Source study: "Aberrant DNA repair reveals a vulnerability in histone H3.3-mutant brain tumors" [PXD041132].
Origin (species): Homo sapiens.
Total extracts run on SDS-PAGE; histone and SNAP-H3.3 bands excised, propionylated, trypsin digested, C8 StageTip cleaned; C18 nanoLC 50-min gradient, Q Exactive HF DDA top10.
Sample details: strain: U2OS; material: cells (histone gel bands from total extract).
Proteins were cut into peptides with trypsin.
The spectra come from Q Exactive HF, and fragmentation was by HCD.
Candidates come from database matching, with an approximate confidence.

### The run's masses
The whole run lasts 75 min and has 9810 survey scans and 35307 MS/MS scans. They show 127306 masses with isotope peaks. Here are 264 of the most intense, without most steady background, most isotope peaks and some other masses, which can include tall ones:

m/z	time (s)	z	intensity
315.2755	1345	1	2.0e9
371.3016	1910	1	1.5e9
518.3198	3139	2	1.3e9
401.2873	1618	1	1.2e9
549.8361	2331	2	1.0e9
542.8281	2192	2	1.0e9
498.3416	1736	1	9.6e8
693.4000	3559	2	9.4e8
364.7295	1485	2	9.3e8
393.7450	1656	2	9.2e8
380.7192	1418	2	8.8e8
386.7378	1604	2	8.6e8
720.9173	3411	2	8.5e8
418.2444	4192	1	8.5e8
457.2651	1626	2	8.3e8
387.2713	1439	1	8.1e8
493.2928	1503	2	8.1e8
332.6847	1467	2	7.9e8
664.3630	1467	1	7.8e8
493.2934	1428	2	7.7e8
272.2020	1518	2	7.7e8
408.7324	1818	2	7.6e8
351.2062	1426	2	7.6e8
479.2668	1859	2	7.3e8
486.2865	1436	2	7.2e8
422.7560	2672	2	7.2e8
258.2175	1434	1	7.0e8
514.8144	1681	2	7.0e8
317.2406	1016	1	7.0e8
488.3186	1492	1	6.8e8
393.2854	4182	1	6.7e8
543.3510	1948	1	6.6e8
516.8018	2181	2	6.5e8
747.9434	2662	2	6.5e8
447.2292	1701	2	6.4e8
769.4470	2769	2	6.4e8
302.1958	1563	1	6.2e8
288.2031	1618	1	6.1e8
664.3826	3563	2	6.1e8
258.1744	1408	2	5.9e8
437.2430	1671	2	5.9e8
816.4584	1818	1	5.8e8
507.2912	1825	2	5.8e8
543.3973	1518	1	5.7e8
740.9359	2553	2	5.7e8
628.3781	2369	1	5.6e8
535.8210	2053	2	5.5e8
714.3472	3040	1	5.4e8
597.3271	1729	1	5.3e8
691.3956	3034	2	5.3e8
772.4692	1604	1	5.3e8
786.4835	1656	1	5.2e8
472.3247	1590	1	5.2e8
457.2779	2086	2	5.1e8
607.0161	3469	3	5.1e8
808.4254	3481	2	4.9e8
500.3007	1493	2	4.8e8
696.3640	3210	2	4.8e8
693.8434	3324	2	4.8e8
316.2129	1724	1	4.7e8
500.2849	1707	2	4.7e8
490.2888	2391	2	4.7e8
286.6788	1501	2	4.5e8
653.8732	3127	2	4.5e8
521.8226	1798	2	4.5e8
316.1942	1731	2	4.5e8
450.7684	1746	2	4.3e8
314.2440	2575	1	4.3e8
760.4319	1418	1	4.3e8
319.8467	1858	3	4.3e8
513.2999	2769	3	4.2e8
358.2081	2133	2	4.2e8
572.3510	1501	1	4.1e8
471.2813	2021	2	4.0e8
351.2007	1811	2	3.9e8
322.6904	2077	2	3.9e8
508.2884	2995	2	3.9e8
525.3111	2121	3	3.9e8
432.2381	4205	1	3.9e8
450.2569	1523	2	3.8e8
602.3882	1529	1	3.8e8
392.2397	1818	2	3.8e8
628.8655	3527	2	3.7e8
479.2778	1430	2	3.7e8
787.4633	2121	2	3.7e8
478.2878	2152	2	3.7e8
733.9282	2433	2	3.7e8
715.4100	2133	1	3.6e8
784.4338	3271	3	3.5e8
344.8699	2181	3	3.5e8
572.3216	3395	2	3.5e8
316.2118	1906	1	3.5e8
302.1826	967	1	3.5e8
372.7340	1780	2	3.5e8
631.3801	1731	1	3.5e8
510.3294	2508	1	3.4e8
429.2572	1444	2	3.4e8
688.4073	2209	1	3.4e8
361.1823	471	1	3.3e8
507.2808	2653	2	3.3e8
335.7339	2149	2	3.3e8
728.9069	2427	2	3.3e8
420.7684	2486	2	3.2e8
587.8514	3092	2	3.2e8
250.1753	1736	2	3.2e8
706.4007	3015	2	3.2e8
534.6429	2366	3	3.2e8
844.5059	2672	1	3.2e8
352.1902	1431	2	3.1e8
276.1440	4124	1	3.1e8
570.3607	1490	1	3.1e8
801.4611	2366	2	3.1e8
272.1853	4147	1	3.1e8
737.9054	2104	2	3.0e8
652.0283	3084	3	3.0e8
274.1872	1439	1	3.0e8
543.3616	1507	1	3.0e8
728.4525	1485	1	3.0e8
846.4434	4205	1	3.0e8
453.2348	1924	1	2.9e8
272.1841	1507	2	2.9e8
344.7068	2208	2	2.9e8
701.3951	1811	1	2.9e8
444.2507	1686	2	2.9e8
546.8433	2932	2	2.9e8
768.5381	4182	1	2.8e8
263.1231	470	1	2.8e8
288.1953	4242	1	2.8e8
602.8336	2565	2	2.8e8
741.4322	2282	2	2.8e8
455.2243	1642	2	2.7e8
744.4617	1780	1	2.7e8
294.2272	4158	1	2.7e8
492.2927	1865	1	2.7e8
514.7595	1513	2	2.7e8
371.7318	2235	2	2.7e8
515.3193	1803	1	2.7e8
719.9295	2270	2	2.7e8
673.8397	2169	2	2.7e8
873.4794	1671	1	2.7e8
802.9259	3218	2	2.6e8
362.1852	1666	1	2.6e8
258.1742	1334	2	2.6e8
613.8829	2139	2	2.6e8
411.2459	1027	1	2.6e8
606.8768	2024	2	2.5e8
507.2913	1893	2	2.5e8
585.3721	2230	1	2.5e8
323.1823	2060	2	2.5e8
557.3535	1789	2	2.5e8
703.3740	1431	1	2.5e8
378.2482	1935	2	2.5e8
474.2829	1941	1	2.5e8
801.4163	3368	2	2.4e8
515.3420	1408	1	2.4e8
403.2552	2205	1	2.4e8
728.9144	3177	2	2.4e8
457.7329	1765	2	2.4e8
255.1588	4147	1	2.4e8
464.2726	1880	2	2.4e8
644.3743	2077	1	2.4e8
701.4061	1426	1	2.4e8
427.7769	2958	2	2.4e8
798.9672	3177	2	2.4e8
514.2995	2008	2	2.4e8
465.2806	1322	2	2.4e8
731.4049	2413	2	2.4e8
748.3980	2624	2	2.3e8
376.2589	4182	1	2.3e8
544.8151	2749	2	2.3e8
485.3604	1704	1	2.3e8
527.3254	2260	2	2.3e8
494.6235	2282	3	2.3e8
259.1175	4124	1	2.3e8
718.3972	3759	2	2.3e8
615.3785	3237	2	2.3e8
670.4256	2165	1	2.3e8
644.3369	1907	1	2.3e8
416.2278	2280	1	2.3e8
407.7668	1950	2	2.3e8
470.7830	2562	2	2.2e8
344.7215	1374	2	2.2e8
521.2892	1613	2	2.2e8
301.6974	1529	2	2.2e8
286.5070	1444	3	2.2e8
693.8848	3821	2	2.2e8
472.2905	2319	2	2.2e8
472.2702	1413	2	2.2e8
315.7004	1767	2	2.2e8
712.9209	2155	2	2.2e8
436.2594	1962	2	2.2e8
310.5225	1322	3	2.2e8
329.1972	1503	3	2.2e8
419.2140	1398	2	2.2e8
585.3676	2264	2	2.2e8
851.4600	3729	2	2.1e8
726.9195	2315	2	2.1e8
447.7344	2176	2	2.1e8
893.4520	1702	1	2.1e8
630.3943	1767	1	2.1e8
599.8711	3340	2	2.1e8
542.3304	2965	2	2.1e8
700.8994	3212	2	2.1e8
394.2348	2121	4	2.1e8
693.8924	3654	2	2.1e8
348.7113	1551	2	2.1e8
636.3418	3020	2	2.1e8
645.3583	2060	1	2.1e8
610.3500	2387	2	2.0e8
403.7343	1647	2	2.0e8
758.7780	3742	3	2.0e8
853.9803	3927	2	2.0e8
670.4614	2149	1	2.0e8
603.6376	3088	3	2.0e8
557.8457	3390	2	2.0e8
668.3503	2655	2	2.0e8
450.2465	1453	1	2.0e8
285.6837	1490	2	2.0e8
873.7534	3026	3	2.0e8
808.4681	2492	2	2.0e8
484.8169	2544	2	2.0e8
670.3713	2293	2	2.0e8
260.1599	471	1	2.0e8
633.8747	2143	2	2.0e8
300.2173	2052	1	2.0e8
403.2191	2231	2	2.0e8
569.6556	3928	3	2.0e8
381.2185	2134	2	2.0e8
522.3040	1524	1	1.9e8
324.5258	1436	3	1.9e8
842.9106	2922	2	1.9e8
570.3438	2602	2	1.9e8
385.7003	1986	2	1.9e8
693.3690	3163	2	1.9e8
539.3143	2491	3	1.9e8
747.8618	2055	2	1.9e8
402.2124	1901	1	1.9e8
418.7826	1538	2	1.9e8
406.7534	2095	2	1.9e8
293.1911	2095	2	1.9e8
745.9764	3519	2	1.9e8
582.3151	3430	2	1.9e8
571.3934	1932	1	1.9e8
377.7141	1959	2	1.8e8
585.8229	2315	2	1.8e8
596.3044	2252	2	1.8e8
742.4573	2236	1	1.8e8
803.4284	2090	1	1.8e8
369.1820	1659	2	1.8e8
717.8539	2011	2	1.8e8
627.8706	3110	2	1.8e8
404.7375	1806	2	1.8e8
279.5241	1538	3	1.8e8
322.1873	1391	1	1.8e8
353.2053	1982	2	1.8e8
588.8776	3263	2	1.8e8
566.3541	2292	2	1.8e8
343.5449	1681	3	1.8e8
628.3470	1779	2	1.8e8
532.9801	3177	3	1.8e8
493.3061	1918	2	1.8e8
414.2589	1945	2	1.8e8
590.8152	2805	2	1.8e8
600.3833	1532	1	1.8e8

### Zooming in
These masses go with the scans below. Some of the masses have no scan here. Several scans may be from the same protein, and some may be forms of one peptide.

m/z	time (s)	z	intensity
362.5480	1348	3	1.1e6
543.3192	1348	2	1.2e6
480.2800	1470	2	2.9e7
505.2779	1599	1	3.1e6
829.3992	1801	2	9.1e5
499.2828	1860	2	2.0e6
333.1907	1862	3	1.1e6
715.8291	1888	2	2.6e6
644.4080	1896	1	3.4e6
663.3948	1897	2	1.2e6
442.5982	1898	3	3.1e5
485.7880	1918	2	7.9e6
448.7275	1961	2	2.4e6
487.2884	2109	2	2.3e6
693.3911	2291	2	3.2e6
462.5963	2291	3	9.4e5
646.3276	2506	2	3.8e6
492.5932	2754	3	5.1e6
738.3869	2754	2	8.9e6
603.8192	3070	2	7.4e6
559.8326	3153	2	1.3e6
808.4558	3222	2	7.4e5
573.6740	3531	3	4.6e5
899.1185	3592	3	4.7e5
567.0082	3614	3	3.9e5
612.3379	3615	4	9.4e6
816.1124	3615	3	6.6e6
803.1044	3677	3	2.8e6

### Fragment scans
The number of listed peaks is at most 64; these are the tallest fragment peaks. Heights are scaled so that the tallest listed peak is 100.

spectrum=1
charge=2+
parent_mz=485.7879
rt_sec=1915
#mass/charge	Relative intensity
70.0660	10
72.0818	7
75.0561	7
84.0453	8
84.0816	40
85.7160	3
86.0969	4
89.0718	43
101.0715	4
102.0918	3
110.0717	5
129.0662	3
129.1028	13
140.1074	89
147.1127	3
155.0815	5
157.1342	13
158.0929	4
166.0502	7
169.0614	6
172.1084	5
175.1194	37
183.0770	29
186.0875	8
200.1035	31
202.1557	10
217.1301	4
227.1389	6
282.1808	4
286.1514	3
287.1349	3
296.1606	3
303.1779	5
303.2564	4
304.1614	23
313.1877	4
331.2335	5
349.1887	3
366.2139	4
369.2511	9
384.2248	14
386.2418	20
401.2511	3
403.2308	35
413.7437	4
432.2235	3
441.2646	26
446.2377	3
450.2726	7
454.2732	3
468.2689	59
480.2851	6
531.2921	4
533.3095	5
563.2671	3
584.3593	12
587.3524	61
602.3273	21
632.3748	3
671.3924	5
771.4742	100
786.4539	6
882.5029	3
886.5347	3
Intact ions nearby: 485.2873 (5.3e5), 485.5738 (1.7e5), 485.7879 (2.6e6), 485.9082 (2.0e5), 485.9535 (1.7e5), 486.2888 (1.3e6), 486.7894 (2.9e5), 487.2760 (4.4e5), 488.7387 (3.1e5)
Fragment annotation: 175.1194: y1 +R, 304.1614: y2 +E, 403.2308: y3 +V, 587.3524: y4 +K[+56.0262], 771.4742: y5 +K[+56.0262], 386.2418: y5^2, 450.2726: y6^2 +Q, 200.1035: b2 +AQ, 384.2248: b3 +K[+56.0262], 158.0929: y1-NH3, 286.1514: y2-H2O, 287.1349: y2-NH3, 882.5029: y6-NH3, 441.2646: y6-H2O^2, 183.0770: b2-NH3, 366.2139: b3-H2O, 172.1084: a2, 313.1877: int(QK[+56.0262]), 369.2511: int(K[+56.0262]K[+56.0262]), 72.0818: immonium V, 84.0453: immonium E-H2O, 101.0715: immonium Q
Likeliest peptide: AQK[+56.0262]K[+56.0262]VER
Chance of being right: 0.90
Next best: none

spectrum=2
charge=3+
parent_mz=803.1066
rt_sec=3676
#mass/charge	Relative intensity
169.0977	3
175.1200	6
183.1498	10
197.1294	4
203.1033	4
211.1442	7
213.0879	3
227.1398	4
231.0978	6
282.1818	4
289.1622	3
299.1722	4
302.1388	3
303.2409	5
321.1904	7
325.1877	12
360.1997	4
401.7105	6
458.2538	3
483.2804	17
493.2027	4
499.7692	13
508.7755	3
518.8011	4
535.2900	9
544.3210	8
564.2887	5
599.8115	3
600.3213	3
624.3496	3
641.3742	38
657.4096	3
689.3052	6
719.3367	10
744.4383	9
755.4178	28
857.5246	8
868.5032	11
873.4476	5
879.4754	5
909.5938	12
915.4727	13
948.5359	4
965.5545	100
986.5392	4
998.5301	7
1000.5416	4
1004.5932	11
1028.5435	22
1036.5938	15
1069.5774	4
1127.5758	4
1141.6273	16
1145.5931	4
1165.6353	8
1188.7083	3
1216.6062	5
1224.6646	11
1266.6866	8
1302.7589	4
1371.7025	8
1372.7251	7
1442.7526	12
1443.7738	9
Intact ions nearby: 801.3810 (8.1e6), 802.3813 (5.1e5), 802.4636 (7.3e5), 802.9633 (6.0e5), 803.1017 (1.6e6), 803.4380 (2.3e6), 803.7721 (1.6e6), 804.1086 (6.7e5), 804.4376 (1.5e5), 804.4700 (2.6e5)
Fragment annotation: nothing assigned
Likeliest peptide: unknown

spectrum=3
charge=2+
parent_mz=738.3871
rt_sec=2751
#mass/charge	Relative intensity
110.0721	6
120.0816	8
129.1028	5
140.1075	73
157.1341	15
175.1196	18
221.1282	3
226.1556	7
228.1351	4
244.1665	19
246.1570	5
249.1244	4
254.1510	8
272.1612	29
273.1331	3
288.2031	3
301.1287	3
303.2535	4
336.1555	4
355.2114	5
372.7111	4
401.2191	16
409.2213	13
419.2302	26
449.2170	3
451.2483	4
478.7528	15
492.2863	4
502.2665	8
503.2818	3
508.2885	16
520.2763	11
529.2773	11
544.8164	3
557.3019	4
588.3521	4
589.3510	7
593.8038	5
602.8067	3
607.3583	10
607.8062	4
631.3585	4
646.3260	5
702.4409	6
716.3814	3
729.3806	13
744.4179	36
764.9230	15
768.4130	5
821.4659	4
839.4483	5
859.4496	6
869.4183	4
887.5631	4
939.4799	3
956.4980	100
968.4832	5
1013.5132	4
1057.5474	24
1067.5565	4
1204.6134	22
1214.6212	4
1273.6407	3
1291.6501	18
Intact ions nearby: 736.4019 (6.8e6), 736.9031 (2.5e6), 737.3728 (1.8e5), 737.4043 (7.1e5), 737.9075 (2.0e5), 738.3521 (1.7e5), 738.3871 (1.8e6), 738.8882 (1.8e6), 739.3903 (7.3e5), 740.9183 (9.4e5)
Fragment annotation: 175.1196: y1 +R, 246.1570: y2 +A, 409.2213: y3 +Y, 508.2885: y4 +V, 607.3583: y5 +V, 744.4179: y6 +H, 372.7111: y6^2, 859.4496: y7 +D, 956.4980: y8 +P, 478.7528: y8^2, 1057.5474: y9 +T, 529.2773: y9^2, 1204.6134: y10 +F, 602.8067: y10^2, 1291.6501: y11 +S, 646.3260: y11^2, 272.1612: b2 +K[+56.0262]S, 419.2302: b3 +F, 520.2763: b4 +T, 869.4183: b7 +PDH, 968.4832: b8 +V, 1067.5565: b9 +V, 939.4799: y8-NH3, 593.8038: y10-H2O^2, 1273.6407: y11-H2O, 254.1510: b2-H2O, 401.2191: b3-H2O, 502.2665: b4-H2O, 157.1341: a1, 244.1665: a2, 492.2863: a4, 729.3806: p-H2O^2, 221.1282: int(FT-CO), 249.1244: int(FT), 336.1555: int(SFT), 449.2170: int(PDHV), 110.0721: immonium H, 120.0816: immonium F
Likeliest peptide: K[+56.0262]SFTPDHVVYAR
Chance of being right: 0.80
Next best: [+56.0262]-KSFTPDHVVYAR 0.10
Same sequence; the site is what is uncertain.

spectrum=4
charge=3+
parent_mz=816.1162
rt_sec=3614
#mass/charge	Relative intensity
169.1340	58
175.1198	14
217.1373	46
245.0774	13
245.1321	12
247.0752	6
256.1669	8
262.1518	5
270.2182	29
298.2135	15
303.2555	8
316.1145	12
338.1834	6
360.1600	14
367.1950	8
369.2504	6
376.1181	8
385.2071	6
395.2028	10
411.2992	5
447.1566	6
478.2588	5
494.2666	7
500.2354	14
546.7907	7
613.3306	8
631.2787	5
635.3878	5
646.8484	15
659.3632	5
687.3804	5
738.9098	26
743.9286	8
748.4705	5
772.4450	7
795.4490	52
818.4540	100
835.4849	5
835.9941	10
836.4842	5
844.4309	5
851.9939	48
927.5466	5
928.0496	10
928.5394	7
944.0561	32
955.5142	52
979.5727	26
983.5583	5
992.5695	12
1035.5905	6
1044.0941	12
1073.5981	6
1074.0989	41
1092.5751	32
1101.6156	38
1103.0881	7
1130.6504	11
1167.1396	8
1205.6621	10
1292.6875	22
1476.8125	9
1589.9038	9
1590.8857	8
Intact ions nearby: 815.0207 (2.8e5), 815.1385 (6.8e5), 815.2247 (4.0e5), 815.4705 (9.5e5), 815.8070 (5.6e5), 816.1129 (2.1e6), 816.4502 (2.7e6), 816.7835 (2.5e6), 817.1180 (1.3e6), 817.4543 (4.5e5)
Fragment annotation: 175.1198: y1 +R, 338.1834: y2 +Y, 395.2028: y3 +G, 818.4540: y7, 955.5142: y8 +H, 478.2588: y8^2, 1092.5751: y9 +H, 546.7907: y9^2, 1205.6621: y10 +L, 1292.6875: y11 +S, 646.8484: y11^2, 1476.8125: y12 +K[+56.0262], 738.9098: y12^2, 1589.9038: y13 +L, 795.4490: y13^2, 851.9939: y14^2 +I, 944.0561: y15^2 +K[+56.0262], 979.5727: y16^2 +A, 1044.0941: y17^2 +E, 1101.6156: y18^2 +D, 1167.1396: y19^2 +M, 245.1321: b2 +LM, 360.1600: b3 +D, 1035.5905: y17-NH3^2, 217.1373: a2, 245.0774: int(DE), 247.0752: int(MD), 256.1669: int(AK[+56.0262]), 270.2182: int(K[+56.0262]I-CO), 298.2135: int(K[+56.0262]I), 316.1145: int(DEA), 369.2504: int(AK[+56.0262]I), 376.1181: int(MDE), 385.2071: int(EAK[+56.0262]), 411.2992: int(K[+56.0262]IL), 447.1566: int(MDEA), 500.2354: int(DEAK[+56.0262])
Likeliest peptide: LMDEAK[+56.0262]ILK[+56.0262]SLHHPNIVGYR
Chance of being right: 0.90
Next best: none

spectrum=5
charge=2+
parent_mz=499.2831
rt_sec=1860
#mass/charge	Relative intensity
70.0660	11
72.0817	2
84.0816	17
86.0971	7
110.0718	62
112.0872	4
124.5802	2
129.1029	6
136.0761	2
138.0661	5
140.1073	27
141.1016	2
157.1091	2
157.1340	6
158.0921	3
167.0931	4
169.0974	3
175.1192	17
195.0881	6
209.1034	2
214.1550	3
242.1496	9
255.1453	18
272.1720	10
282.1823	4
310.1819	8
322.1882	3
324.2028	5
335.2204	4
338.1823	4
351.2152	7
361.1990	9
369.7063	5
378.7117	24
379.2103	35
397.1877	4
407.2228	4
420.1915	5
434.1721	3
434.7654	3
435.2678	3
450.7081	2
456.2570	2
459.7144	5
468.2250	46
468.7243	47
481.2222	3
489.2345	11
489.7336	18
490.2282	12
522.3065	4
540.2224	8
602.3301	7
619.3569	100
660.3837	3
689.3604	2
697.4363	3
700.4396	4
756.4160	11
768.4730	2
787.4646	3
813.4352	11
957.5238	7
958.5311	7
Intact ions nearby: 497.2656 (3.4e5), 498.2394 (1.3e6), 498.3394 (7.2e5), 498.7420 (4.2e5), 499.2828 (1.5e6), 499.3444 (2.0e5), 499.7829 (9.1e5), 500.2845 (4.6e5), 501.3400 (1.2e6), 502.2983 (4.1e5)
Fragment annotation: 175.1192: y1 +R, 338.1823: y2 +Y, 522.3065: y3 +K[+56.0262], 619.3569: y4 +P, 310.1819: y4^2, 756.4160: y5 +H, 378.7117: y5^2, 813.4352: y6 +G, 407.2228: y6^2, 242.1496: b2 +K[+56.0262]G, 379.2103: b3 +H, 660.3837: b5 +PK[+56.0262], 157.1091: y1-H2O, 158.0921: y1-NH3, 602.3301: y4-NH3, 361.1990: b3-H2O, 157.1340: a1, 214.1550: a2, 351.2152: a3, 167.0931: int(GH-CO), 195.0881: int(GH), 282.1823: int(PK[+56.0262]), 70.0660: immonium P, 110.0718: immonium H, 112.0872: immonium R-NH3, 136.0761: immonium Y
Likeliest peptide: K[+56.0262]GHPK[+56.0262]YR
Chance of being right: 0.85
Next best: none

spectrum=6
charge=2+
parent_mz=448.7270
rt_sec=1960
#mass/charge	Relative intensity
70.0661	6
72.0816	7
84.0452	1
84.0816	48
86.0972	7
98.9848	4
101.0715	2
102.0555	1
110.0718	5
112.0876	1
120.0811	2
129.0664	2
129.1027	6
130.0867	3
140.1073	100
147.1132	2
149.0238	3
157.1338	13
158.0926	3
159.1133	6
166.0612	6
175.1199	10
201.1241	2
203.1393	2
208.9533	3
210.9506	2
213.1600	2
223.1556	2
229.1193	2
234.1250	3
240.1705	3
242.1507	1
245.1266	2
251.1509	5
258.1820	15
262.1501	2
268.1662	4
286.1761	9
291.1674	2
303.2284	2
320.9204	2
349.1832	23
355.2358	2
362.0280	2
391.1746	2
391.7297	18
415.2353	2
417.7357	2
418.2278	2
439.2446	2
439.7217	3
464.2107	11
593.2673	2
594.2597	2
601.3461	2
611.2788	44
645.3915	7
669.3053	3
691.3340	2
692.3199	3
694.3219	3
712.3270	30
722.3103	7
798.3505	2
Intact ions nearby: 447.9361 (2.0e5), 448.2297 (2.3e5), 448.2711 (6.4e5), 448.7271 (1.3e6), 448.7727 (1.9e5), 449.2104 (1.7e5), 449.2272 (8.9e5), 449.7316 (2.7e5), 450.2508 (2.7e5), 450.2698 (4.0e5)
Fragment annotation: 175.1199: y1 +R, 262.1501: y2 +S, 349.1832: y3 +S, 464.2107: y4 +D, 611.2788: y5 +F, 712.3270: y6 +T, 286.1761: b2 +K[+56.0262]T, 158.0926: y1-NH3, 245.1266: y2-NH3, 593.2673: y5-H2O, 694.3219: y6-H2O, 268.1662: b2-H2O, 415.2353: b3-H2O, 157.1338: a1, 258.1820: a2, 439.7217: p-H2O^2, 112.0876: immonium R-NH3, 120.0811: immonium F
Likeliest peptide: K[+56.0262]TFDSSR
Chance of being right: 0.90
Next best: none

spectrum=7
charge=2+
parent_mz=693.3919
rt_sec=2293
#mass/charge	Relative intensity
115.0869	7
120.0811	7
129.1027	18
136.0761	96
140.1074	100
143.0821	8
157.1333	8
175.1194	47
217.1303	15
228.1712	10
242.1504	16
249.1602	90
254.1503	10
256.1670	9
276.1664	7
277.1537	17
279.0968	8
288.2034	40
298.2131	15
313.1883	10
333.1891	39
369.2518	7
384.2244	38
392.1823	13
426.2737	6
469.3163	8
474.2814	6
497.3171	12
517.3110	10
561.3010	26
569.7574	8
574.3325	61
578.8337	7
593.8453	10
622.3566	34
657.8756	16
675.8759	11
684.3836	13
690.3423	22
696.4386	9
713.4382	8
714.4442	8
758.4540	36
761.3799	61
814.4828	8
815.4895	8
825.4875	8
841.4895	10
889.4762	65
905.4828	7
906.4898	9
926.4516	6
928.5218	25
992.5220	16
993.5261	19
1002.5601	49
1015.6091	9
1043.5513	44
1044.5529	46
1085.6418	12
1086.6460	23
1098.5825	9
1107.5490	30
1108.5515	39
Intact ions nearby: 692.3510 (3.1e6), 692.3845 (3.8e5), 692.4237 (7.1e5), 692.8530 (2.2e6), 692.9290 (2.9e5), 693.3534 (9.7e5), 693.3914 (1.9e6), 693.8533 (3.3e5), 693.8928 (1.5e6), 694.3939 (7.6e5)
Fragment annotation: 175.1194: y1 +R, 288.2034: y2 +I, 561.3010: y5 +GSE, 690.3423: y6 +E, 761.3799: y7 +A, 889.4762: y8 +K, 1002.5601: y9 +L, 593.8453: y10^2 +K[+56.0262], 622.3566: y11^2 +G, 657.8756: y12^2 +A, 143.0821: b2 +AA, 384.2244: b4 +GK[+56.0262], 696.4386: b7 +LKA, 825.4875: b8 +E, 1098.5825: b11 +GSE, 115.0869: a2, 684.3836: p-H2O^2, 313.1883: int(AGK[+56.0262]), 426.2737: int(AGK[+56.0262]L)
Likeliest peptide: AAGK[+56.0262]LKAEGSEIR
Chance of being right: 0.90
Next best: none

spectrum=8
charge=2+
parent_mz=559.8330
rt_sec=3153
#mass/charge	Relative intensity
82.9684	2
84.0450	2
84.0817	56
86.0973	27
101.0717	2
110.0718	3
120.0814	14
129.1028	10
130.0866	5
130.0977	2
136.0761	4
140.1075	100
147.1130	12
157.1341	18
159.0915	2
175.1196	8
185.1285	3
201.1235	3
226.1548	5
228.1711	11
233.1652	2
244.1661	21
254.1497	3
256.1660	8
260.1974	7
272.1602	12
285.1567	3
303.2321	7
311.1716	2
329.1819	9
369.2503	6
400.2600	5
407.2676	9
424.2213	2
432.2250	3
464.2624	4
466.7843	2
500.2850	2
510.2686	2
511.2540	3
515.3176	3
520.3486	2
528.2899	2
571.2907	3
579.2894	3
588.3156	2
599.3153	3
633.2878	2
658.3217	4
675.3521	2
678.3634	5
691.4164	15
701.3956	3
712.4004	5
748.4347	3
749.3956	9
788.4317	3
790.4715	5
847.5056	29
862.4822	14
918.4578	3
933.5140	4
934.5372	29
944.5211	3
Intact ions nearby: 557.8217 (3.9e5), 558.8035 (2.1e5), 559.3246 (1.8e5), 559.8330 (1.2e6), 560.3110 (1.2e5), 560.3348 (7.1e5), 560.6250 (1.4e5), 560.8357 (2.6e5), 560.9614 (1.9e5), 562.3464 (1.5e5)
Fragment annotation: 147.1130: y1 +K, 260.1974: y2 +I, 407.2676: y3 +F, 520.3486: y4 +I, 691.4164: y6 +GN, 847.5056: y8 +GV, 934.5372: y9 +S, 272.1602: b2 +K[+56.0262]S, 329.1819: b3 +G, 599.3153: b6 +VGN, 712.4004: b7 +I, 129.1028: y1-H2O, 130.0866: y1-NH3, 254.1497: b2-H2O, 311.1716: b3-H2O, 157.1341: a1, 244.1661: a2, 285.1567: int(GNI), 432.2250: int(GNIF), 84.0817: immonium K-NH3, 86.0973: immonium L/I, 120.0814: immonium F
Likeliest peptide: K[+56.0262]SGVGNIFIK
Chance of being right: 0.80
Next best: [+56.0262]-KSGVGNIFIK 0.10
Same sequence; the site is what is uncertain.

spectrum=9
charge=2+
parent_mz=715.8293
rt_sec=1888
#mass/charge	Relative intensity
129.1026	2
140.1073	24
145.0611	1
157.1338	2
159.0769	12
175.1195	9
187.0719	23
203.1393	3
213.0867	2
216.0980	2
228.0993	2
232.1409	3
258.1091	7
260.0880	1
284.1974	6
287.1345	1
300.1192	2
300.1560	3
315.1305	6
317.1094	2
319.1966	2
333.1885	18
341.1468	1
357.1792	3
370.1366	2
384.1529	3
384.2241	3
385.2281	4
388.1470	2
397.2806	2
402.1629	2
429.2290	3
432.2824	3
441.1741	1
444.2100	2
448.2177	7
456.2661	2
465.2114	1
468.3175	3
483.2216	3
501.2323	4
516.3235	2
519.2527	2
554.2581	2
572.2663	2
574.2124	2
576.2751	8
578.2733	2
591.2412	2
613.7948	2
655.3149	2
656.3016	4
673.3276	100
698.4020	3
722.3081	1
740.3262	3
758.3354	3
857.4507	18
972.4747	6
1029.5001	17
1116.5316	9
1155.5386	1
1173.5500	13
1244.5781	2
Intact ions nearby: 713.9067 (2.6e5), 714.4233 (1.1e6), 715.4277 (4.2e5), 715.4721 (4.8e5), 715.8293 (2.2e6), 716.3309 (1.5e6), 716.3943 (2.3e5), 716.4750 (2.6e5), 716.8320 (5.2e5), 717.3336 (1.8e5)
Fragment annotation: 175.1195: y1 +R, 232.1409: y2 +G, 333.1885: y3 +T, 448.2177: y4 +D, 519.2527: y5 +A, 576.2751: y6 +G, 673.3276: y7 +P, 857.4507: y8 +K[+56.0262], 429.2290: y8^2, 972.4747: y9 +D, 1029.5001: y10 +G, 1116.5316: y11 +S, 1173.5500: y12 +G, 187.0719: b2 +DA, 258.1091: b3 +A, 315.1305: b4 +G, 402.1629: b5 +S, 574.2124: b7 +GD, 758.3354: b8 +K[+56.0262], 655.3149: y7-H2O, 656.3016: y7-NH3, 1155.5386: y12-H2O, 578.2733: y12-H2O^2, 613.7948: y13-H2O^2, 384.1529: b5-H2O, 441.1741: b6-H2O, 740.3262: b8-H2O, 483.2216: b11-H2O^2, 159.0769: a2, 287.1345: a4, 145.0611: int(GS), 216.0980: int(AGS), 260.0880: int(SGD), 300.1560: int(DK[+56.0262]), 317.1094: int(GSGD), 341.1468: int(PGAD), 357.1792: int(GDK[+56.0262]), 444.2100: int(SGDK[+56.0262])
Likeliest peptide: DAAGSGDK[+56.0262]PGADTGR
Chance of being right: 0.90
Next best: none

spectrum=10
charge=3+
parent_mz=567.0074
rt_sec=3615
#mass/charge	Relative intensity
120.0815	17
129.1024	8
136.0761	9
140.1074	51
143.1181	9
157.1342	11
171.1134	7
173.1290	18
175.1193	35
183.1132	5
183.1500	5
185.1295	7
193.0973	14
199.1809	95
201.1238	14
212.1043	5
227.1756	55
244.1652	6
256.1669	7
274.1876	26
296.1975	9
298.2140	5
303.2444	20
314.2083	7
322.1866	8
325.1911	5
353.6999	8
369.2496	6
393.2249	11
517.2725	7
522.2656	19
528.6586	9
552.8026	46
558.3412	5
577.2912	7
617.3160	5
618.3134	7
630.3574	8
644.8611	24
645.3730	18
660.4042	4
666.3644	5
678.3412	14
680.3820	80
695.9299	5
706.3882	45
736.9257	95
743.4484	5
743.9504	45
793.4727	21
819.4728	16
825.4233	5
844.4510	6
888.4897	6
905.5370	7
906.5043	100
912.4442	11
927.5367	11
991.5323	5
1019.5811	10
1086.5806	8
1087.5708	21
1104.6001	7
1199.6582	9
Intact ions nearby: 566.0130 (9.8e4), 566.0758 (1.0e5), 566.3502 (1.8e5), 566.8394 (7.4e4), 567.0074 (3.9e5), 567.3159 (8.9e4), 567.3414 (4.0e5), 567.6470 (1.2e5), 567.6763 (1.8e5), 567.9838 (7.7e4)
Fragment annotation: 175.1193: y1 +R, 274.1876: y2 +V, 1104.6001: y9, 552.8026: y9^2, 644.8611: y10^2 +K[+56.0262], 680.3820: y11^2 +A, 736.9257: y12^2 +I, 793.4727: y13^2 +L, 227.1756: b2 +IL, 298.2140: b5^2 +IAK[+56.0262], 1086.5806: y9-H2O, 1087.5708: y9-NH3, 199.1809: a2, 157.1342: int(IA-CO), 185.1295: int(IA), 256.1669: int(AK[+56.0262]), 369.2496: int(IAK[+56.0262]), 120.0815: immonium F
Likeliest peptide: ILIAK[+56.0262]PIMFRGEVR
Chance of being right: 0.90
Next best: none

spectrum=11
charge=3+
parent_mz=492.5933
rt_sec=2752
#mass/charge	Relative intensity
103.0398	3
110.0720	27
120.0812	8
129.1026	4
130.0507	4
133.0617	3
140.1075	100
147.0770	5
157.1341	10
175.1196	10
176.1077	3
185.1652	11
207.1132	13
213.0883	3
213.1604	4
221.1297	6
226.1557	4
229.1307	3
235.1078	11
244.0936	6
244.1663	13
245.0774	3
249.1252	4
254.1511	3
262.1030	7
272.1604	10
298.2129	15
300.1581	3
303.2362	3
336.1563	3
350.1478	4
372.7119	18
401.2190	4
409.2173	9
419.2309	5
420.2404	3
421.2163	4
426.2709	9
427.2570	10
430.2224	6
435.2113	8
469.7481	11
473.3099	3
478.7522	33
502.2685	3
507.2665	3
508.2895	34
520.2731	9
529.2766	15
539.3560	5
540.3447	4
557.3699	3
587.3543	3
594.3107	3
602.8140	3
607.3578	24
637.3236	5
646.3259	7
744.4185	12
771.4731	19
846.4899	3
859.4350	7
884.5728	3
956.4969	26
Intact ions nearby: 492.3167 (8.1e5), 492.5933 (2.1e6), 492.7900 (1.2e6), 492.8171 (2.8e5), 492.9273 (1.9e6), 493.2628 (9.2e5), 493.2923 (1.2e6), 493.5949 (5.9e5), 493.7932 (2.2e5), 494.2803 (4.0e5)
Fragment annotation: 175.1196: y1 +R, 409.2173: y3 +YA, 508.2895: y4 +V, 607.3578: y5 +V, 744.4185: y6 +H, 372.7119: y6^2, 859.4350: y7 +D, 430.2224: y7^2, 956.4969: y8 +P, 478.7522: y8^2, 529.2766: y9^2 +T, 602.8140: y10^2 +F, 646.3259: y11^2 +S, 272.1604: b2 +K[+56.0262]S, 419.2309: b3 +F, 520.2731: b4 +T, 435.2113: b7^2 +PDH, 229.1307: y2-NH3, 421.2163: y7-H2O^2, 469.7481: y8-H2O^2, 637.3236: y11-H2O^2, 254.1511: b2-H2O, 401.2190: b3-H2O, 502.2685: b4-H2O, 157.1341: a1, 244.1663: a2, 207.1132: int(SF-CO), 213.0883: int(PD), 221.1297: int(FT-CO), 235.1078: int(SF), 249.1252: int(FT), 336.1563: int(SFT), 350.1478: int(PDH), 110.0720: immonium H, 120.0812: immonium F
Likeliest peptide: K[+56.0262]SFTPDHVVYAR
Chance of being right: 0.75
Next best: [+56.0262]-KSFTPDHVVYAR 0.10
Same sequence; the site is what is uncertain.

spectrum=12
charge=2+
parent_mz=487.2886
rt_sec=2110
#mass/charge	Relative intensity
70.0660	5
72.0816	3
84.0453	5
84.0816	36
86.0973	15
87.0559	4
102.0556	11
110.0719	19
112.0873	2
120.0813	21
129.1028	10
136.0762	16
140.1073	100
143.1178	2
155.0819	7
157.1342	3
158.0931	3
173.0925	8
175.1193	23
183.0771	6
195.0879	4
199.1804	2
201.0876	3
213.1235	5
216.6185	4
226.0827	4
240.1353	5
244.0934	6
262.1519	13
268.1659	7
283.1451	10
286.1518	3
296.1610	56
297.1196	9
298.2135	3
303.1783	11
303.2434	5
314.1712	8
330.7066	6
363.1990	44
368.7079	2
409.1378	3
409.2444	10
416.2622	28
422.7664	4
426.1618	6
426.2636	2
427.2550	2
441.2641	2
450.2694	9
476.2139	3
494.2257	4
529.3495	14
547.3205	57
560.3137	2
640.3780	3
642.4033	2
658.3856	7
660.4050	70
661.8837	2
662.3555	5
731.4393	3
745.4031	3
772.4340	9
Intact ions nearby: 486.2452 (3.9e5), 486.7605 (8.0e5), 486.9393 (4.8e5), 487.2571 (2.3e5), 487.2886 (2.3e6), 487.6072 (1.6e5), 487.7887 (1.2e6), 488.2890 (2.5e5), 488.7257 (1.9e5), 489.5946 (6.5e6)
Fragment annotation: 175.1193: y1 +R, 262.1519: y2 +S, 363.1990: y3 +T, 547.3205: y4 +K[+56.0262], 660.4050: y5 +L, 330.7066: y5^2, 422.7664: y6^2 +K[+56.0262], 314.1712: b2 +EK[+56.0262], 427.2550: b3 +L, 158.0931: y1-NH3, 296.1610: b2-H2O, 409.2444: b3-H2O, 102.0556: a1, 298.2135: int(K[+56.0262]L), 84.0453: immonium E-H2O, 86.0973: immonium L/I, 112.0873: immonium R-NH3
Likeliest peptide: EK[+56.0262]LK[+56.0262]TSR
Chance of being right: 0.90
Next best: none

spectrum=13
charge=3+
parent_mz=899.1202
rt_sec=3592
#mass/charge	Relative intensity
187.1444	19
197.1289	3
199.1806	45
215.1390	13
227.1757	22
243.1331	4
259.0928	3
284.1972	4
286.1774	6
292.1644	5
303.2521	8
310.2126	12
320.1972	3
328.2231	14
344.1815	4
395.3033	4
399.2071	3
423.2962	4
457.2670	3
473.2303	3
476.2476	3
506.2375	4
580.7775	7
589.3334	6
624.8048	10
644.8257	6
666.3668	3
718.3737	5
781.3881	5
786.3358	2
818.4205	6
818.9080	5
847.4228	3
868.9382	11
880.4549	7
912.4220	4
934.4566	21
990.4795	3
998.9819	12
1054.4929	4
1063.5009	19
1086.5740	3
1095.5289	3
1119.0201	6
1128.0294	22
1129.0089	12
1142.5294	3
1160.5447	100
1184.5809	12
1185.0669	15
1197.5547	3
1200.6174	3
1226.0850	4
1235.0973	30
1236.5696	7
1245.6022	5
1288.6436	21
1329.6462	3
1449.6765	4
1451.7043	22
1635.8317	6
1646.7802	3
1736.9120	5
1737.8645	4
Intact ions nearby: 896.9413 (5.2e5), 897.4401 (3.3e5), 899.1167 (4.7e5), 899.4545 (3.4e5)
Fragment annotation: 476.2476: y4, 589.3334: y5 +L, 718.3737: y6 +E, 847.4228: y7 +E, 934.4566: y8 +S, 1063.5009: y9 +E, 1160.5447: y10 +P, 580.7775: y10^2, 1288.6436: y11 +K, 644.8257: y11^2, 1451.7043: y12 +Y, 1635.8317: y13 +K[+56.0262], 818.4205: y13^2, 868.9382: y14^2 +T, 998.9819: y16^2 +EM, 1128.0294: y18^2 +EE, 1184.5809: y19^2 +L, 1235.0973: y20^2 +T, 227.1757: b2 +LI, 328.2231: b3 +T, 1142.5294: y10-H2O, 990.4795: y16-NH3^2, 1054.4929: y17-H2O^2, 1119.0201: y18-H2O^2, 1226.0850: y20-H2O^2, 310.2126: b3-H2O, 423.2962: b4-H2O, 199.1806: a2, 187.1444: int(IT-CO), 197.1289: int(IT-H2O), 215.1390: int(IT), 243.1331: int(LE), 259.0928: int(EE), 286.1774: int(TK[+56.0262]), 292.1644: int(YK), 344.1815: int(TLE), 457.2670: int(ITLE)
Likeliest peptide: LITLEEEMTK[+56.0262]YKPESEELTAER
Chance of being right: 0.90
Next best: none

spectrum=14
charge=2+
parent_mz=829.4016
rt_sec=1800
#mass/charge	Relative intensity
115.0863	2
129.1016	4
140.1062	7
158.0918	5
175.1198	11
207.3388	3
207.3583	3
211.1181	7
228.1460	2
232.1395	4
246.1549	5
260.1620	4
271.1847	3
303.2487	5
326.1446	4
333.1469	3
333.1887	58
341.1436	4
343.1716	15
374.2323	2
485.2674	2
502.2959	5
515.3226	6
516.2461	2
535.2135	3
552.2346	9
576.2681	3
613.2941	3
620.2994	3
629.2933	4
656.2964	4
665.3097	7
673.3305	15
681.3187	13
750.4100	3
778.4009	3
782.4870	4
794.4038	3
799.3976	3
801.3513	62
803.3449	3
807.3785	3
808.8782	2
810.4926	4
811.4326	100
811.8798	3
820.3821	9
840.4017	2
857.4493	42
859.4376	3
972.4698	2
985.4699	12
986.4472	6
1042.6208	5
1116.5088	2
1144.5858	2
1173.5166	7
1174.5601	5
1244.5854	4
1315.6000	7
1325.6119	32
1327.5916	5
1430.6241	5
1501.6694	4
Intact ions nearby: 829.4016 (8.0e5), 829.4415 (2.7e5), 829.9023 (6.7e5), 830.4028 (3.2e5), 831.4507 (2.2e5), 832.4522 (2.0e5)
Compared with scan 9, this peptide measures about 227.14 Da heavier. The peaks in common include that scan's y1, y2, y3, y6, y7, y8, y9 and y11. Shifted by that mass: that scan's b5 to 629.2933 (b7 here), b7 to 801.3513 (b9 here), b8 to 985.4699 (b10 here).
Fragment annotation: 175.1198: y1 +R, 232.1395: y2 +G, 333.1887: y3 +T, 576.2681: y6 +GAD, 673.3305: y7 +P, 857.4493: y8 +K[+56.0262], 972.4698: y9 +D, 1116.5088: y11 +SG, 1244.5854: y13 +AG, 1315.6000: y14 +A, 1430.6241: y15 +D, 228.1460: b2 +AR, 343.1716: b3 +D, 629.2933: b7, 801.3513: b9 +GD, 985.4699: b10 +K[+56.0262], 1325.6119: b14, 158.0918: y1-NH3, 656.2964: y7-NH3, 211.1181: b2-NH3, 326.1446: b3-NH3, 820.3821: p-H2O^2, 341.1436: int(PGAD)
Likeliest peptide: ARDAAGSGDK[+56.0262]PGADTGR
Chance of being right: 0.90
Next best: none

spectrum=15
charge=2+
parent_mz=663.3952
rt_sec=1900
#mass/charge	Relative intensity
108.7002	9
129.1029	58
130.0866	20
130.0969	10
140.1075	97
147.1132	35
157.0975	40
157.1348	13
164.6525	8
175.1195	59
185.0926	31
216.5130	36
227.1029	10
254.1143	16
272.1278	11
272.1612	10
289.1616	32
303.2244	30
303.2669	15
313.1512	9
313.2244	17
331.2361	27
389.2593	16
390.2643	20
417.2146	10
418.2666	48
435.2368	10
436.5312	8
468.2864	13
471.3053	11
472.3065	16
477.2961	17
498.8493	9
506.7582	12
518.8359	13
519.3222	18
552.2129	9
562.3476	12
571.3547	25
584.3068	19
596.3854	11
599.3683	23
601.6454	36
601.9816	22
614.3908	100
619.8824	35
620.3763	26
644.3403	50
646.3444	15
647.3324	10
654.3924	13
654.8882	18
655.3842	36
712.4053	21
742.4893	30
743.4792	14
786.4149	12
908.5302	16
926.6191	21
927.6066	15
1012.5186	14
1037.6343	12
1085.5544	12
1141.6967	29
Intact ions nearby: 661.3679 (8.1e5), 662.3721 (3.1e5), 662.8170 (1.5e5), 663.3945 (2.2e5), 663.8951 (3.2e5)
Fragment annotation: 147.1132: y1 +K, 331.2361: y2 +K[+56.0262], 418.2666: y3 +S, 614.3908: y5 +PV, 742.4893: y6 +K, 926.6191: y7 +K[+56.0262], 1141.6967: y9 +SQ, 571.3547: y9^2, 619.8824: y10^2 +P, 185.0926: b2 +SP, 272.1278: b3 +S, 584.3068: b5 +QK[+56.0262], 712.4053: b6 +K, 908.5302: b8 +PV, 129.1029: y1-H2O, 130.0866: y1-NH3, 313.2244: y2-H2O, 596.3854: y5-H2O, 1037.6343: y8-NH3, 518.8359: y8-H2O^2, 519.3222: y8-NH3^2, 562.3476: y9-H2O^2, 254.1143: b3-H2O, 157.0975: a2, 654.3924: p-H2O^2, 654.8882: p-NH3^2, 272.1612: int(SK[+56.0262]), 313.1512: int(PSQ), 468.2864: int(PVSK[+56.0262])
Likeliest peptide: SPSQK[+56.0262]KPVSK[+56.0262]K
Chance of being right: 0.90
Next best: none

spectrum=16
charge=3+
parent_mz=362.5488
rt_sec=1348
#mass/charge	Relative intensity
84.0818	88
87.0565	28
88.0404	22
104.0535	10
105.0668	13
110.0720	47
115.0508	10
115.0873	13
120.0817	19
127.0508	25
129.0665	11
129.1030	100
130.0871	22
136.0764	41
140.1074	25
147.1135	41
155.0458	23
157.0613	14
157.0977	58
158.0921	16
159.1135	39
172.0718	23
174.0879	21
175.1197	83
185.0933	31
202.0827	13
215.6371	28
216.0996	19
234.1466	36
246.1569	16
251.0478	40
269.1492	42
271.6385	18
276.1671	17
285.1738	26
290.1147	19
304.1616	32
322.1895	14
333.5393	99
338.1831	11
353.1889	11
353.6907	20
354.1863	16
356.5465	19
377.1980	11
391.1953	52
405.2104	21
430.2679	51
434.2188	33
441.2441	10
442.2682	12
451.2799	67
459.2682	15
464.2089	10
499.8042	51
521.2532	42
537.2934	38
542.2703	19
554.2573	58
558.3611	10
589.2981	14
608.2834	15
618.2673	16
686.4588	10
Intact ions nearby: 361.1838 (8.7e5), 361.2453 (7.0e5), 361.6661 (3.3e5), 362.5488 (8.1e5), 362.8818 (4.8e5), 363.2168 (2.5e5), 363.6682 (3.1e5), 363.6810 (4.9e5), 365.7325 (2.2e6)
Compared with scan 15, this peptide measures about 240.15 Da lighter. Shared peaks include that scan's b2 and y1. Moved by the same mass, divided by the ion's charge: scan 15's y7 to 686.4588 (y6 here), y9^2 to 451.2799 (y8^2 here), y10^2 to 499.8042 (y9^2 here).
Fragment annotation: 147.1135: y1 +K, 234.1466: y2 +S, 430.2679: y4 +PV, 215.6371: y4^2, 558.3611: y5 +K, 686.4588: y6 +K, 451.2799: y8^2 +SQ, 499.8042: y9^2 +P, 333.5393: y9^3, 185.0933: b2 +SP, 129.1030: y1-H2O, 130.0871: y1-NH3, 442.2682: y8-H2O^2, 157.0977: a2, 356.5465: p-H2O^3, 441.2441: int(PSQK), 84.0818: immonium K-NH3
Likeliest peptide: SPSQKKPVSK
Chance of being right: 0.99
Next best: none

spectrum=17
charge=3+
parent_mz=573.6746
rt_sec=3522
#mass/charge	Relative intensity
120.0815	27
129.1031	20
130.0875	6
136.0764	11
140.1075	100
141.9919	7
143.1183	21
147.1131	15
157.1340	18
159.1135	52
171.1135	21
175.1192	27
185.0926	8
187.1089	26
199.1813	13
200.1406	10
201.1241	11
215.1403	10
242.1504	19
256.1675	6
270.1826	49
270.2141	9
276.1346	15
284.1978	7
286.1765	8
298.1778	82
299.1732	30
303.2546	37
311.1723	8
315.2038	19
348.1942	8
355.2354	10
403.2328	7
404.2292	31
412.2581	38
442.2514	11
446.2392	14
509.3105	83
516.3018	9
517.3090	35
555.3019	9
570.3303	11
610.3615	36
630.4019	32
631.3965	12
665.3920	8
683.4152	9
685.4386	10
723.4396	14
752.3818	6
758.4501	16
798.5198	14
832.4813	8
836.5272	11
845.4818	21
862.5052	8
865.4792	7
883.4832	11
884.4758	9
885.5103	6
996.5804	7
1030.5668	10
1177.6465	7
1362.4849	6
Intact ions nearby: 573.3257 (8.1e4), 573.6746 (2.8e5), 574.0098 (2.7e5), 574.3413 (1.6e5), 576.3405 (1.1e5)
Fragment annotation: 147.1131: y1 +K, 315.2038: y3 +PA, 412.2581: y4 +P, 509.3105: y5 +P, 610.3615: y6 +T, 723.4396: y7 +I, 836.5272: y8 +I, 570.3303: b5, 683.4152: b6 +L, 883.4832: b8 +EA, 442.2514: b8^2, 996.5804: b9 +I, 129.1031: y1-H2O, 130.0875: y1-NH3, 200.1406: y2-H2O, 201.1241: y2-NH3, 298.1778: y3-NH3, 311.1723: b3-H2O, 185.0926: b4-NH3^2, 665.3920: b6-H2O, 865.4792: b8-H2O, 355.2354: int(GK[+56.0262]L)
Likeliest peptide: GSK[+56.0262]GK[+56.0262]LEAIITPPPAK
Chance of being right: 0.90
Next best: none

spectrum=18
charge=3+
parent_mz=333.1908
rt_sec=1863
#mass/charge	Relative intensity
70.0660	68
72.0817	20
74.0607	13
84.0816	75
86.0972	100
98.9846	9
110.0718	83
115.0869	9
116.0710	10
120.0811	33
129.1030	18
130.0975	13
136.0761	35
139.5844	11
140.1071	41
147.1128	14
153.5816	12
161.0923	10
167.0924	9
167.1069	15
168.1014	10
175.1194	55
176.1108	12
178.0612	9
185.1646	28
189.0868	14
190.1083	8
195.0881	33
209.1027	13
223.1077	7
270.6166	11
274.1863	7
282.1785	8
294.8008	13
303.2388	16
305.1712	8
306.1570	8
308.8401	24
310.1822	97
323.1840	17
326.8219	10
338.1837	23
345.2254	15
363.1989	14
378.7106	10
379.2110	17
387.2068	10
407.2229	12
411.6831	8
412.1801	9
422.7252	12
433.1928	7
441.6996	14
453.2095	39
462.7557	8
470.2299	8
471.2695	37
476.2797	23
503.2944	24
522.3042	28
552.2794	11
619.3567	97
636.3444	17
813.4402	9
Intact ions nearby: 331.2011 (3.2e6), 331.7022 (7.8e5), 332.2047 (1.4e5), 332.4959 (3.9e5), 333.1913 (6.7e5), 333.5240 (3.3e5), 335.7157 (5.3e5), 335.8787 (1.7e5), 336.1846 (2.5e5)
The same neutral mass as scan 5, at another charge and at about the same time. Shared peaks include scan 5's y1, y2, y3, y4, y4^2, y5^2, y6 and y6^2.
Fragment annotation: 175.1194: y1 +R, 338.1837: y2 +Y, 522.3042: y3 +K[+56.0262], 619.3567: y4 +P, 310.1822: y4^2, 378.7106: y5^2 +H, 813.4402: y6 +G, 407.2229: y6^2, 379.2110: b3 +K[+56.0262]GH, 190.1083: b3^2, 70.0660: immonium P, 110.0718: immonium H, 136.0761: immonium Y
Likeliest peptide: K[+56.0262]GHPK[+56.0262]YR
Chance of being right: 0.60
Next best: [+56.0262]-KGHPK[+56.0262]YR 0.30
Same sequence; the site is what is uncertain.

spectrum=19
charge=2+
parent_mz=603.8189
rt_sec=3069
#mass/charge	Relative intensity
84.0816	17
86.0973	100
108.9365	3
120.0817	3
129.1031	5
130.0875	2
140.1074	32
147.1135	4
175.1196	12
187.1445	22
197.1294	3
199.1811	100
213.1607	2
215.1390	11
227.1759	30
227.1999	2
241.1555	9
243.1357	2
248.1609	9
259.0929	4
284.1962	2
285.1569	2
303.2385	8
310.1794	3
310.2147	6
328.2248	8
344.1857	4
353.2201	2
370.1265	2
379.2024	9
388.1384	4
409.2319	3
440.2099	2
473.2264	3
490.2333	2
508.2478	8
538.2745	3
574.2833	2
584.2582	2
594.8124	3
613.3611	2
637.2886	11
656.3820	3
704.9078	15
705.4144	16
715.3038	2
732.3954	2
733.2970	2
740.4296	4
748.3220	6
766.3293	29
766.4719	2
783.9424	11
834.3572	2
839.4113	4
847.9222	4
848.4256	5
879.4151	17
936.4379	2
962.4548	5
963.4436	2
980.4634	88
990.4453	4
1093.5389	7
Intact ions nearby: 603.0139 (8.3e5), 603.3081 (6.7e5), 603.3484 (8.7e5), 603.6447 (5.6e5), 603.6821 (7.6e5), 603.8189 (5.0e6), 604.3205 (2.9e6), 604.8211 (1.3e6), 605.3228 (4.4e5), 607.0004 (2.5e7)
Against scan 13, the neutral mass is about 1488.72 Da lighter. The peaks in common include that scan's b2 and b3. Moved by the same mass: that scan's y13 to 147.1135 (y1 here).
Fragment annotation: 147.1135: y1 +K, 248.1609: y2 +T, 379.2024: y3 +M, 508.2478: y4 +E, 637.2886: y5 +E, 766.3293: y6 +E, 879.4151: y7 +L, 440.2099: y7^2, 980.4634: y8 +T, 1093.5389: y9 +I, 227.1759: b2 +LI, 328.2248: b3 +T, 129.1031: y1-H2O, 130.0875: y1-NH3, 490.2333: y4-H2O, 748.3220: y6-H2O, 962.4548: y8-H2O, 963.4436: y8-NH3, 538.2745: y9-H2O^2, 310.2147: b3-H2O, 199.1811: a2, 594.8124: p-H2O^2, 187.1445: int(IT-CO), 197.1294: int(IT-H2O), 215.1390: int(IT), 243.1357: int(LE), 259.0929: int(EE), 370.1265: int(EEE-H2O), 388.1384: int(EEE), 473.2264: int(TLEE), 84.0816: immonium K-NH3, 86.0973: immonium L/I
Likeliest peptide: LITLEEEMTK
Chance of being right: 0.99
Next best: none

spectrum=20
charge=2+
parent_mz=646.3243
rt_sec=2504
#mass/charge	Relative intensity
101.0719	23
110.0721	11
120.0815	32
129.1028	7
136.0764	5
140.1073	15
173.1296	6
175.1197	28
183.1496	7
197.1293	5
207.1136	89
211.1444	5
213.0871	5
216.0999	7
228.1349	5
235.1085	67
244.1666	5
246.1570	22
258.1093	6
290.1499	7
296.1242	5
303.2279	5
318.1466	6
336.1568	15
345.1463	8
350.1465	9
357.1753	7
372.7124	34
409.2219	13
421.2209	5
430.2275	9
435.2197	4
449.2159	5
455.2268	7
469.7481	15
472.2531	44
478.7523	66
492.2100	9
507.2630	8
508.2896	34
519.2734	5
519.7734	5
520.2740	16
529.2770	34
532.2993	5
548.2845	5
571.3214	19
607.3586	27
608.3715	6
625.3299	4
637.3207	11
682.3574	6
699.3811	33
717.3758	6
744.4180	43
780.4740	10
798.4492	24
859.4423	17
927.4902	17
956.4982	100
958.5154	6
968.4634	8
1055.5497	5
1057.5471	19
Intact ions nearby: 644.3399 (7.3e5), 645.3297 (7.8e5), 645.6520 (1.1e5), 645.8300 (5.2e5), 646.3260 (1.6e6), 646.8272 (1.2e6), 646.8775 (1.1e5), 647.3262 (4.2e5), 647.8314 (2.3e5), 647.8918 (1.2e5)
Fragment annotation: 175.1197: y1 +R, 246.1570: y2 +A, 409.2219: y3 +Y, 508.2896: y4 +V, 607.3586: y5 +V, 744.4180: y6 +H, 372.7124: y6^2, 859.4423: y7 +D, 430.2275: y7^2, 956.4982: y8 +P, 478.7523: y8^2, 1057.5471: y9 +T, 529.2770: y9^2, 235.1085: b2 +SF, 336.1568: b3 +T, 421.2209: y7-H2O^2, 469.7481: y8-H2O^2, 520.2740: y9-H2O^2, 318.1466: b3-H2O, 207.1136: a2, 637.3207: p-H2O^2, 213.0871: int(PD), 350.1465: int(PDH), 449.2159: int(PDHV), 548.2845: int(PDHVV), 110.0721: immonium H, 120.0815: immonium F, 136.0764: immonium Y
Likeliest peptide: SFTPDHVVYAR
Chance of being right: 0.99
Next best: none

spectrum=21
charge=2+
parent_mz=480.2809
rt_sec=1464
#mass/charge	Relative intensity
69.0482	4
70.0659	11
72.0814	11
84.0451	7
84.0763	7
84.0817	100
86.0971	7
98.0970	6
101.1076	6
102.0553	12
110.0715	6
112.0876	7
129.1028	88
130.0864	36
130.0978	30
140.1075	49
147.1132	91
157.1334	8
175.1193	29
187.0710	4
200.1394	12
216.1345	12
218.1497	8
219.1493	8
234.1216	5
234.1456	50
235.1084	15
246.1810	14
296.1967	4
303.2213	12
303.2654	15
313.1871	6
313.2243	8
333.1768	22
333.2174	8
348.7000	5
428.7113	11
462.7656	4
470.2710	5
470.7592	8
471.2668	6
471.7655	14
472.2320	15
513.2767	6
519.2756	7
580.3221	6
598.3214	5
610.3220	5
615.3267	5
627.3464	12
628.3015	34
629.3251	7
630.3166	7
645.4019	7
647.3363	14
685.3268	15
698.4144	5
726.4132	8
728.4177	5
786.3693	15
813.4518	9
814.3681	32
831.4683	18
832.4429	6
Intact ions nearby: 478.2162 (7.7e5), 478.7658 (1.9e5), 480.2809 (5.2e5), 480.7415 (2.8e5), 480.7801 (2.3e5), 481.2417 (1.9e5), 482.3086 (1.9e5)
Fragment annotation: 147.1132: y1 +K, 234.1456: y2 +S, 333.2174: y3 +V, 519.2756: y5 +GE, 647.3363: y6 +Q, 831.4683: y7 +K[+56.0262], 313.2243: b2 +KK[+56.0262], 627.3464: b5 +QGE, 726.4132: b6 +V, 813.4518: b7 +S, 129.1028: y1-H2O, 130.0864: y1-NH3, 216.1345: y2-H2O, 629.3251: y6-H2O, 630.3166: y6-NH3, 296.1967: b2-NH3, 610.3220: b5-NH3, 101.1076: a1, 471.2668: p-H2O^2, 471.7655: p-NH3^2, 72.0814: immonium V, 84.0451: immonium E-H2O, 84.0817: immonium K-NH3, 102.0553: immonium E
Likeliest peptide: KK[+56.0262]QGEVSK
Chance of being right: 0.85
Next best: none

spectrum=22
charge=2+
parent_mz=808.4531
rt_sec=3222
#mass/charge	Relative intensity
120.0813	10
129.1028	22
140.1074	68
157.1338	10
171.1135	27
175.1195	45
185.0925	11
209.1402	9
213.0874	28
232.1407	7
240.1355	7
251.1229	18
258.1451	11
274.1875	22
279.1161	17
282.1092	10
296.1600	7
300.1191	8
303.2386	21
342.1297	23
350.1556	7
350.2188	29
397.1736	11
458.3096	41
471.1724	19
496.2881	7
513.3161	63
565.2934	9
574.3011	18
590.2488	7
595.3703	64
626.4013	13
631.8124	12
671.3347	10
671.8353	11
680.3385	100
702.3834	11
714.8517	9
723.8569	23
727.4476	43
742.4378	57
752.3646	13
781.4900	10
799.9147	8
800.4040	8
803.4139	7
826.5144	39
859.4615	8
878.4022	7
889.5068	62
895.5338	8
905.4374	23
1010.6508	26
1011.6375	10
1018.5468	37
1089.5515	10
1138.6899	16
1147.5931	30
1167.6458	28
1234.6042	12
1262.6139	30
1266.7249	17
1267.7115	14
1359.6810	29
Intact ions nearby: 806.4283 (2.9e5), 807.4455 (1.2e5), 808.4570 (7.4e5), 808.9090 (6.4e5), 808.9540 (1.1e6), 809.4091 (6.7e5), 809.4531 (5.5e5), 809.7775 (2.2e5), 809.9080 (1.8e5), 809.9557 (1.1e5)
Fragment annotation: 175.1195: y1 +R, 232.1407: y2 +G, 513.3161: y4 +PK[+56.0262], 626.4013: y5 +L, 727.4476: y6 +T, 826.5144: y7 +V, 1010.6508: y8 +K[+56.0262], 1138.6899: y9 +Q, 279.1161: b2 +MF, 350.1556: b3 +A, 496.2881: y4-NH3, 251.1229: a2, 120.0813: immonium F
Likeliest peptide: MFAQQK[+56.0262]VTLPK[+56.0262]GR
Chance of being right: 0.90
Next best: none

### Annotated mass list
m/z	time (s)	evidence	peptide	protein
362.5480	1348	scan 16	SPSQKKPVSK	MACROH2A1
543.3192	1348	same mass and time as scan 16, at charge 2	SPSQKKPVSK	MACROH2A1
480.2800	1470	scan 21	KK[+56.0262]QGEVSK	MACROH2A1
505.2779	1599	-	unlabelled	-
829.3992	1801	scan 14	ARDAAGSGDK[+56.0262]PGADTGR	MRPL53
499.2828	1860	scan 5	K[+56.0262]GHPK[+56.0262]YR	MACROH2A1
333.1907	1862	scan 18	K[+56.0262]GHPK[+56.0262]YR (site uncertain)	MACROH2A1
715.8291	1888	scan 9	DAAGSGDK[+56.0262]PGADTGR	MRPL53
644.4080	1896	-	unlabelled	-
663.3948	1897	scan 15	SPSQK[+56.0262]KPVSK[+56.0262]K	MACROH2A1
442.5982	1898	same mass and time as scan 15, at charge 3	SPSQK[+56.0262]KPVSK[+56.0262]K	MACROH2A1
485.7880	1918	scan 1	AQK[+56.0262]K[+56.0262]VER	PABPC1 (or a close relative)
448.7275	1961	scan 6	K[+56.0262]TFDSSR	ZC2HC1A
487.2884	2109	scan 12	EK[+56.0262]LK[+56.0262]TSR	CAVIN1 (or a close relative)
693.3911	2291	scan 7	AAGK[+56.0262]LKAEGSEIR	P4HB
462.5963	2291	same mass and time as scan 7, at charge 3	AAGK[+56.0262]LKAEGSEIR	P4HB
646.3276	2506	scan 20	SFTPDHVVYAR	CAVIN1
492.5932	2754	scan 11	K[+56.0262]SFTPDHVVYAR (site uncertain)	CAVIN1
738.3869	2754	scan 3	K[+56.0262]SFTPDHVVYAR (site uncertain)	CAVIN1
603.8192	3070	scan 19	LITLEEEMTK	P4HB
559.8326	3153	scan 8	K[+56.0262]SGVGNIFIK (site uncertain)	PABPC1 (or a close relative)
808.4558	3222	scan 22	MFAQQK[+56.0262]VTLPK[+56.0262]GR	RFC2
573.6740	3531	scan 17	GSK[+56.0262]GK[+56.0262]LEAIITPPPAK	MACROH2A1
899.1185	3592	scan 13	LITLEEEMTK[+56.0262]YKPESEELTAER	P4HB
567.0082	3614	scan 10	ILIAK[+56.0262]PIMFRGEVR	G3BP2
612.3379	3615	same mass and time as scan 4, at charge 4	LMDEAK[+56.0262]ILK[+56.0262]SLHHPNIVGYR	PBK
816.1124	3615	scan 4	LMDEAK[+56.0262]ILK[+56.0262]SLHHPNIVGYR	PBK
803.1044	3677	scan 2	unlabelled	-

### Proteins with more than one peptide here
- Scans 1 and 8: 2 peptides of Polyadenylate-binding protein 1 (PABPC1, P11940). These scans cover residues 95-104 and 266-272 of its 636 residues. Each could also come from a close relative.
- Scans 3, 11, 12 and 20: 3 peptides of Caveolae-associated protein 1 (CAVIN1, Q6NZI2). These scans cover residues 288-294 and 299-310 of its 390 residues. 1 of the peptides could also come from a close relative.
- Scans 5, 15, 16, 17, 18 and 21: 5 peptides of Core histone macro-H2A.1 (MACROH2A1, O75367). These scans cover residues 34-40, 119-134, 138-148 and 160-167 of its 369 residues.
- Scans 7, 13 and 19: 3 peptides of Protein disulfide-isomerase (P4HB, P07237). These scans cover residues 66-78 and 317-338 of its 508 residues.
- Scans 9 and 14: 2 peptides of Large ribosomal subunit protein mL53 (MRPL53, Q96EL3). These scans cover residues 96-112 of its 112 residues.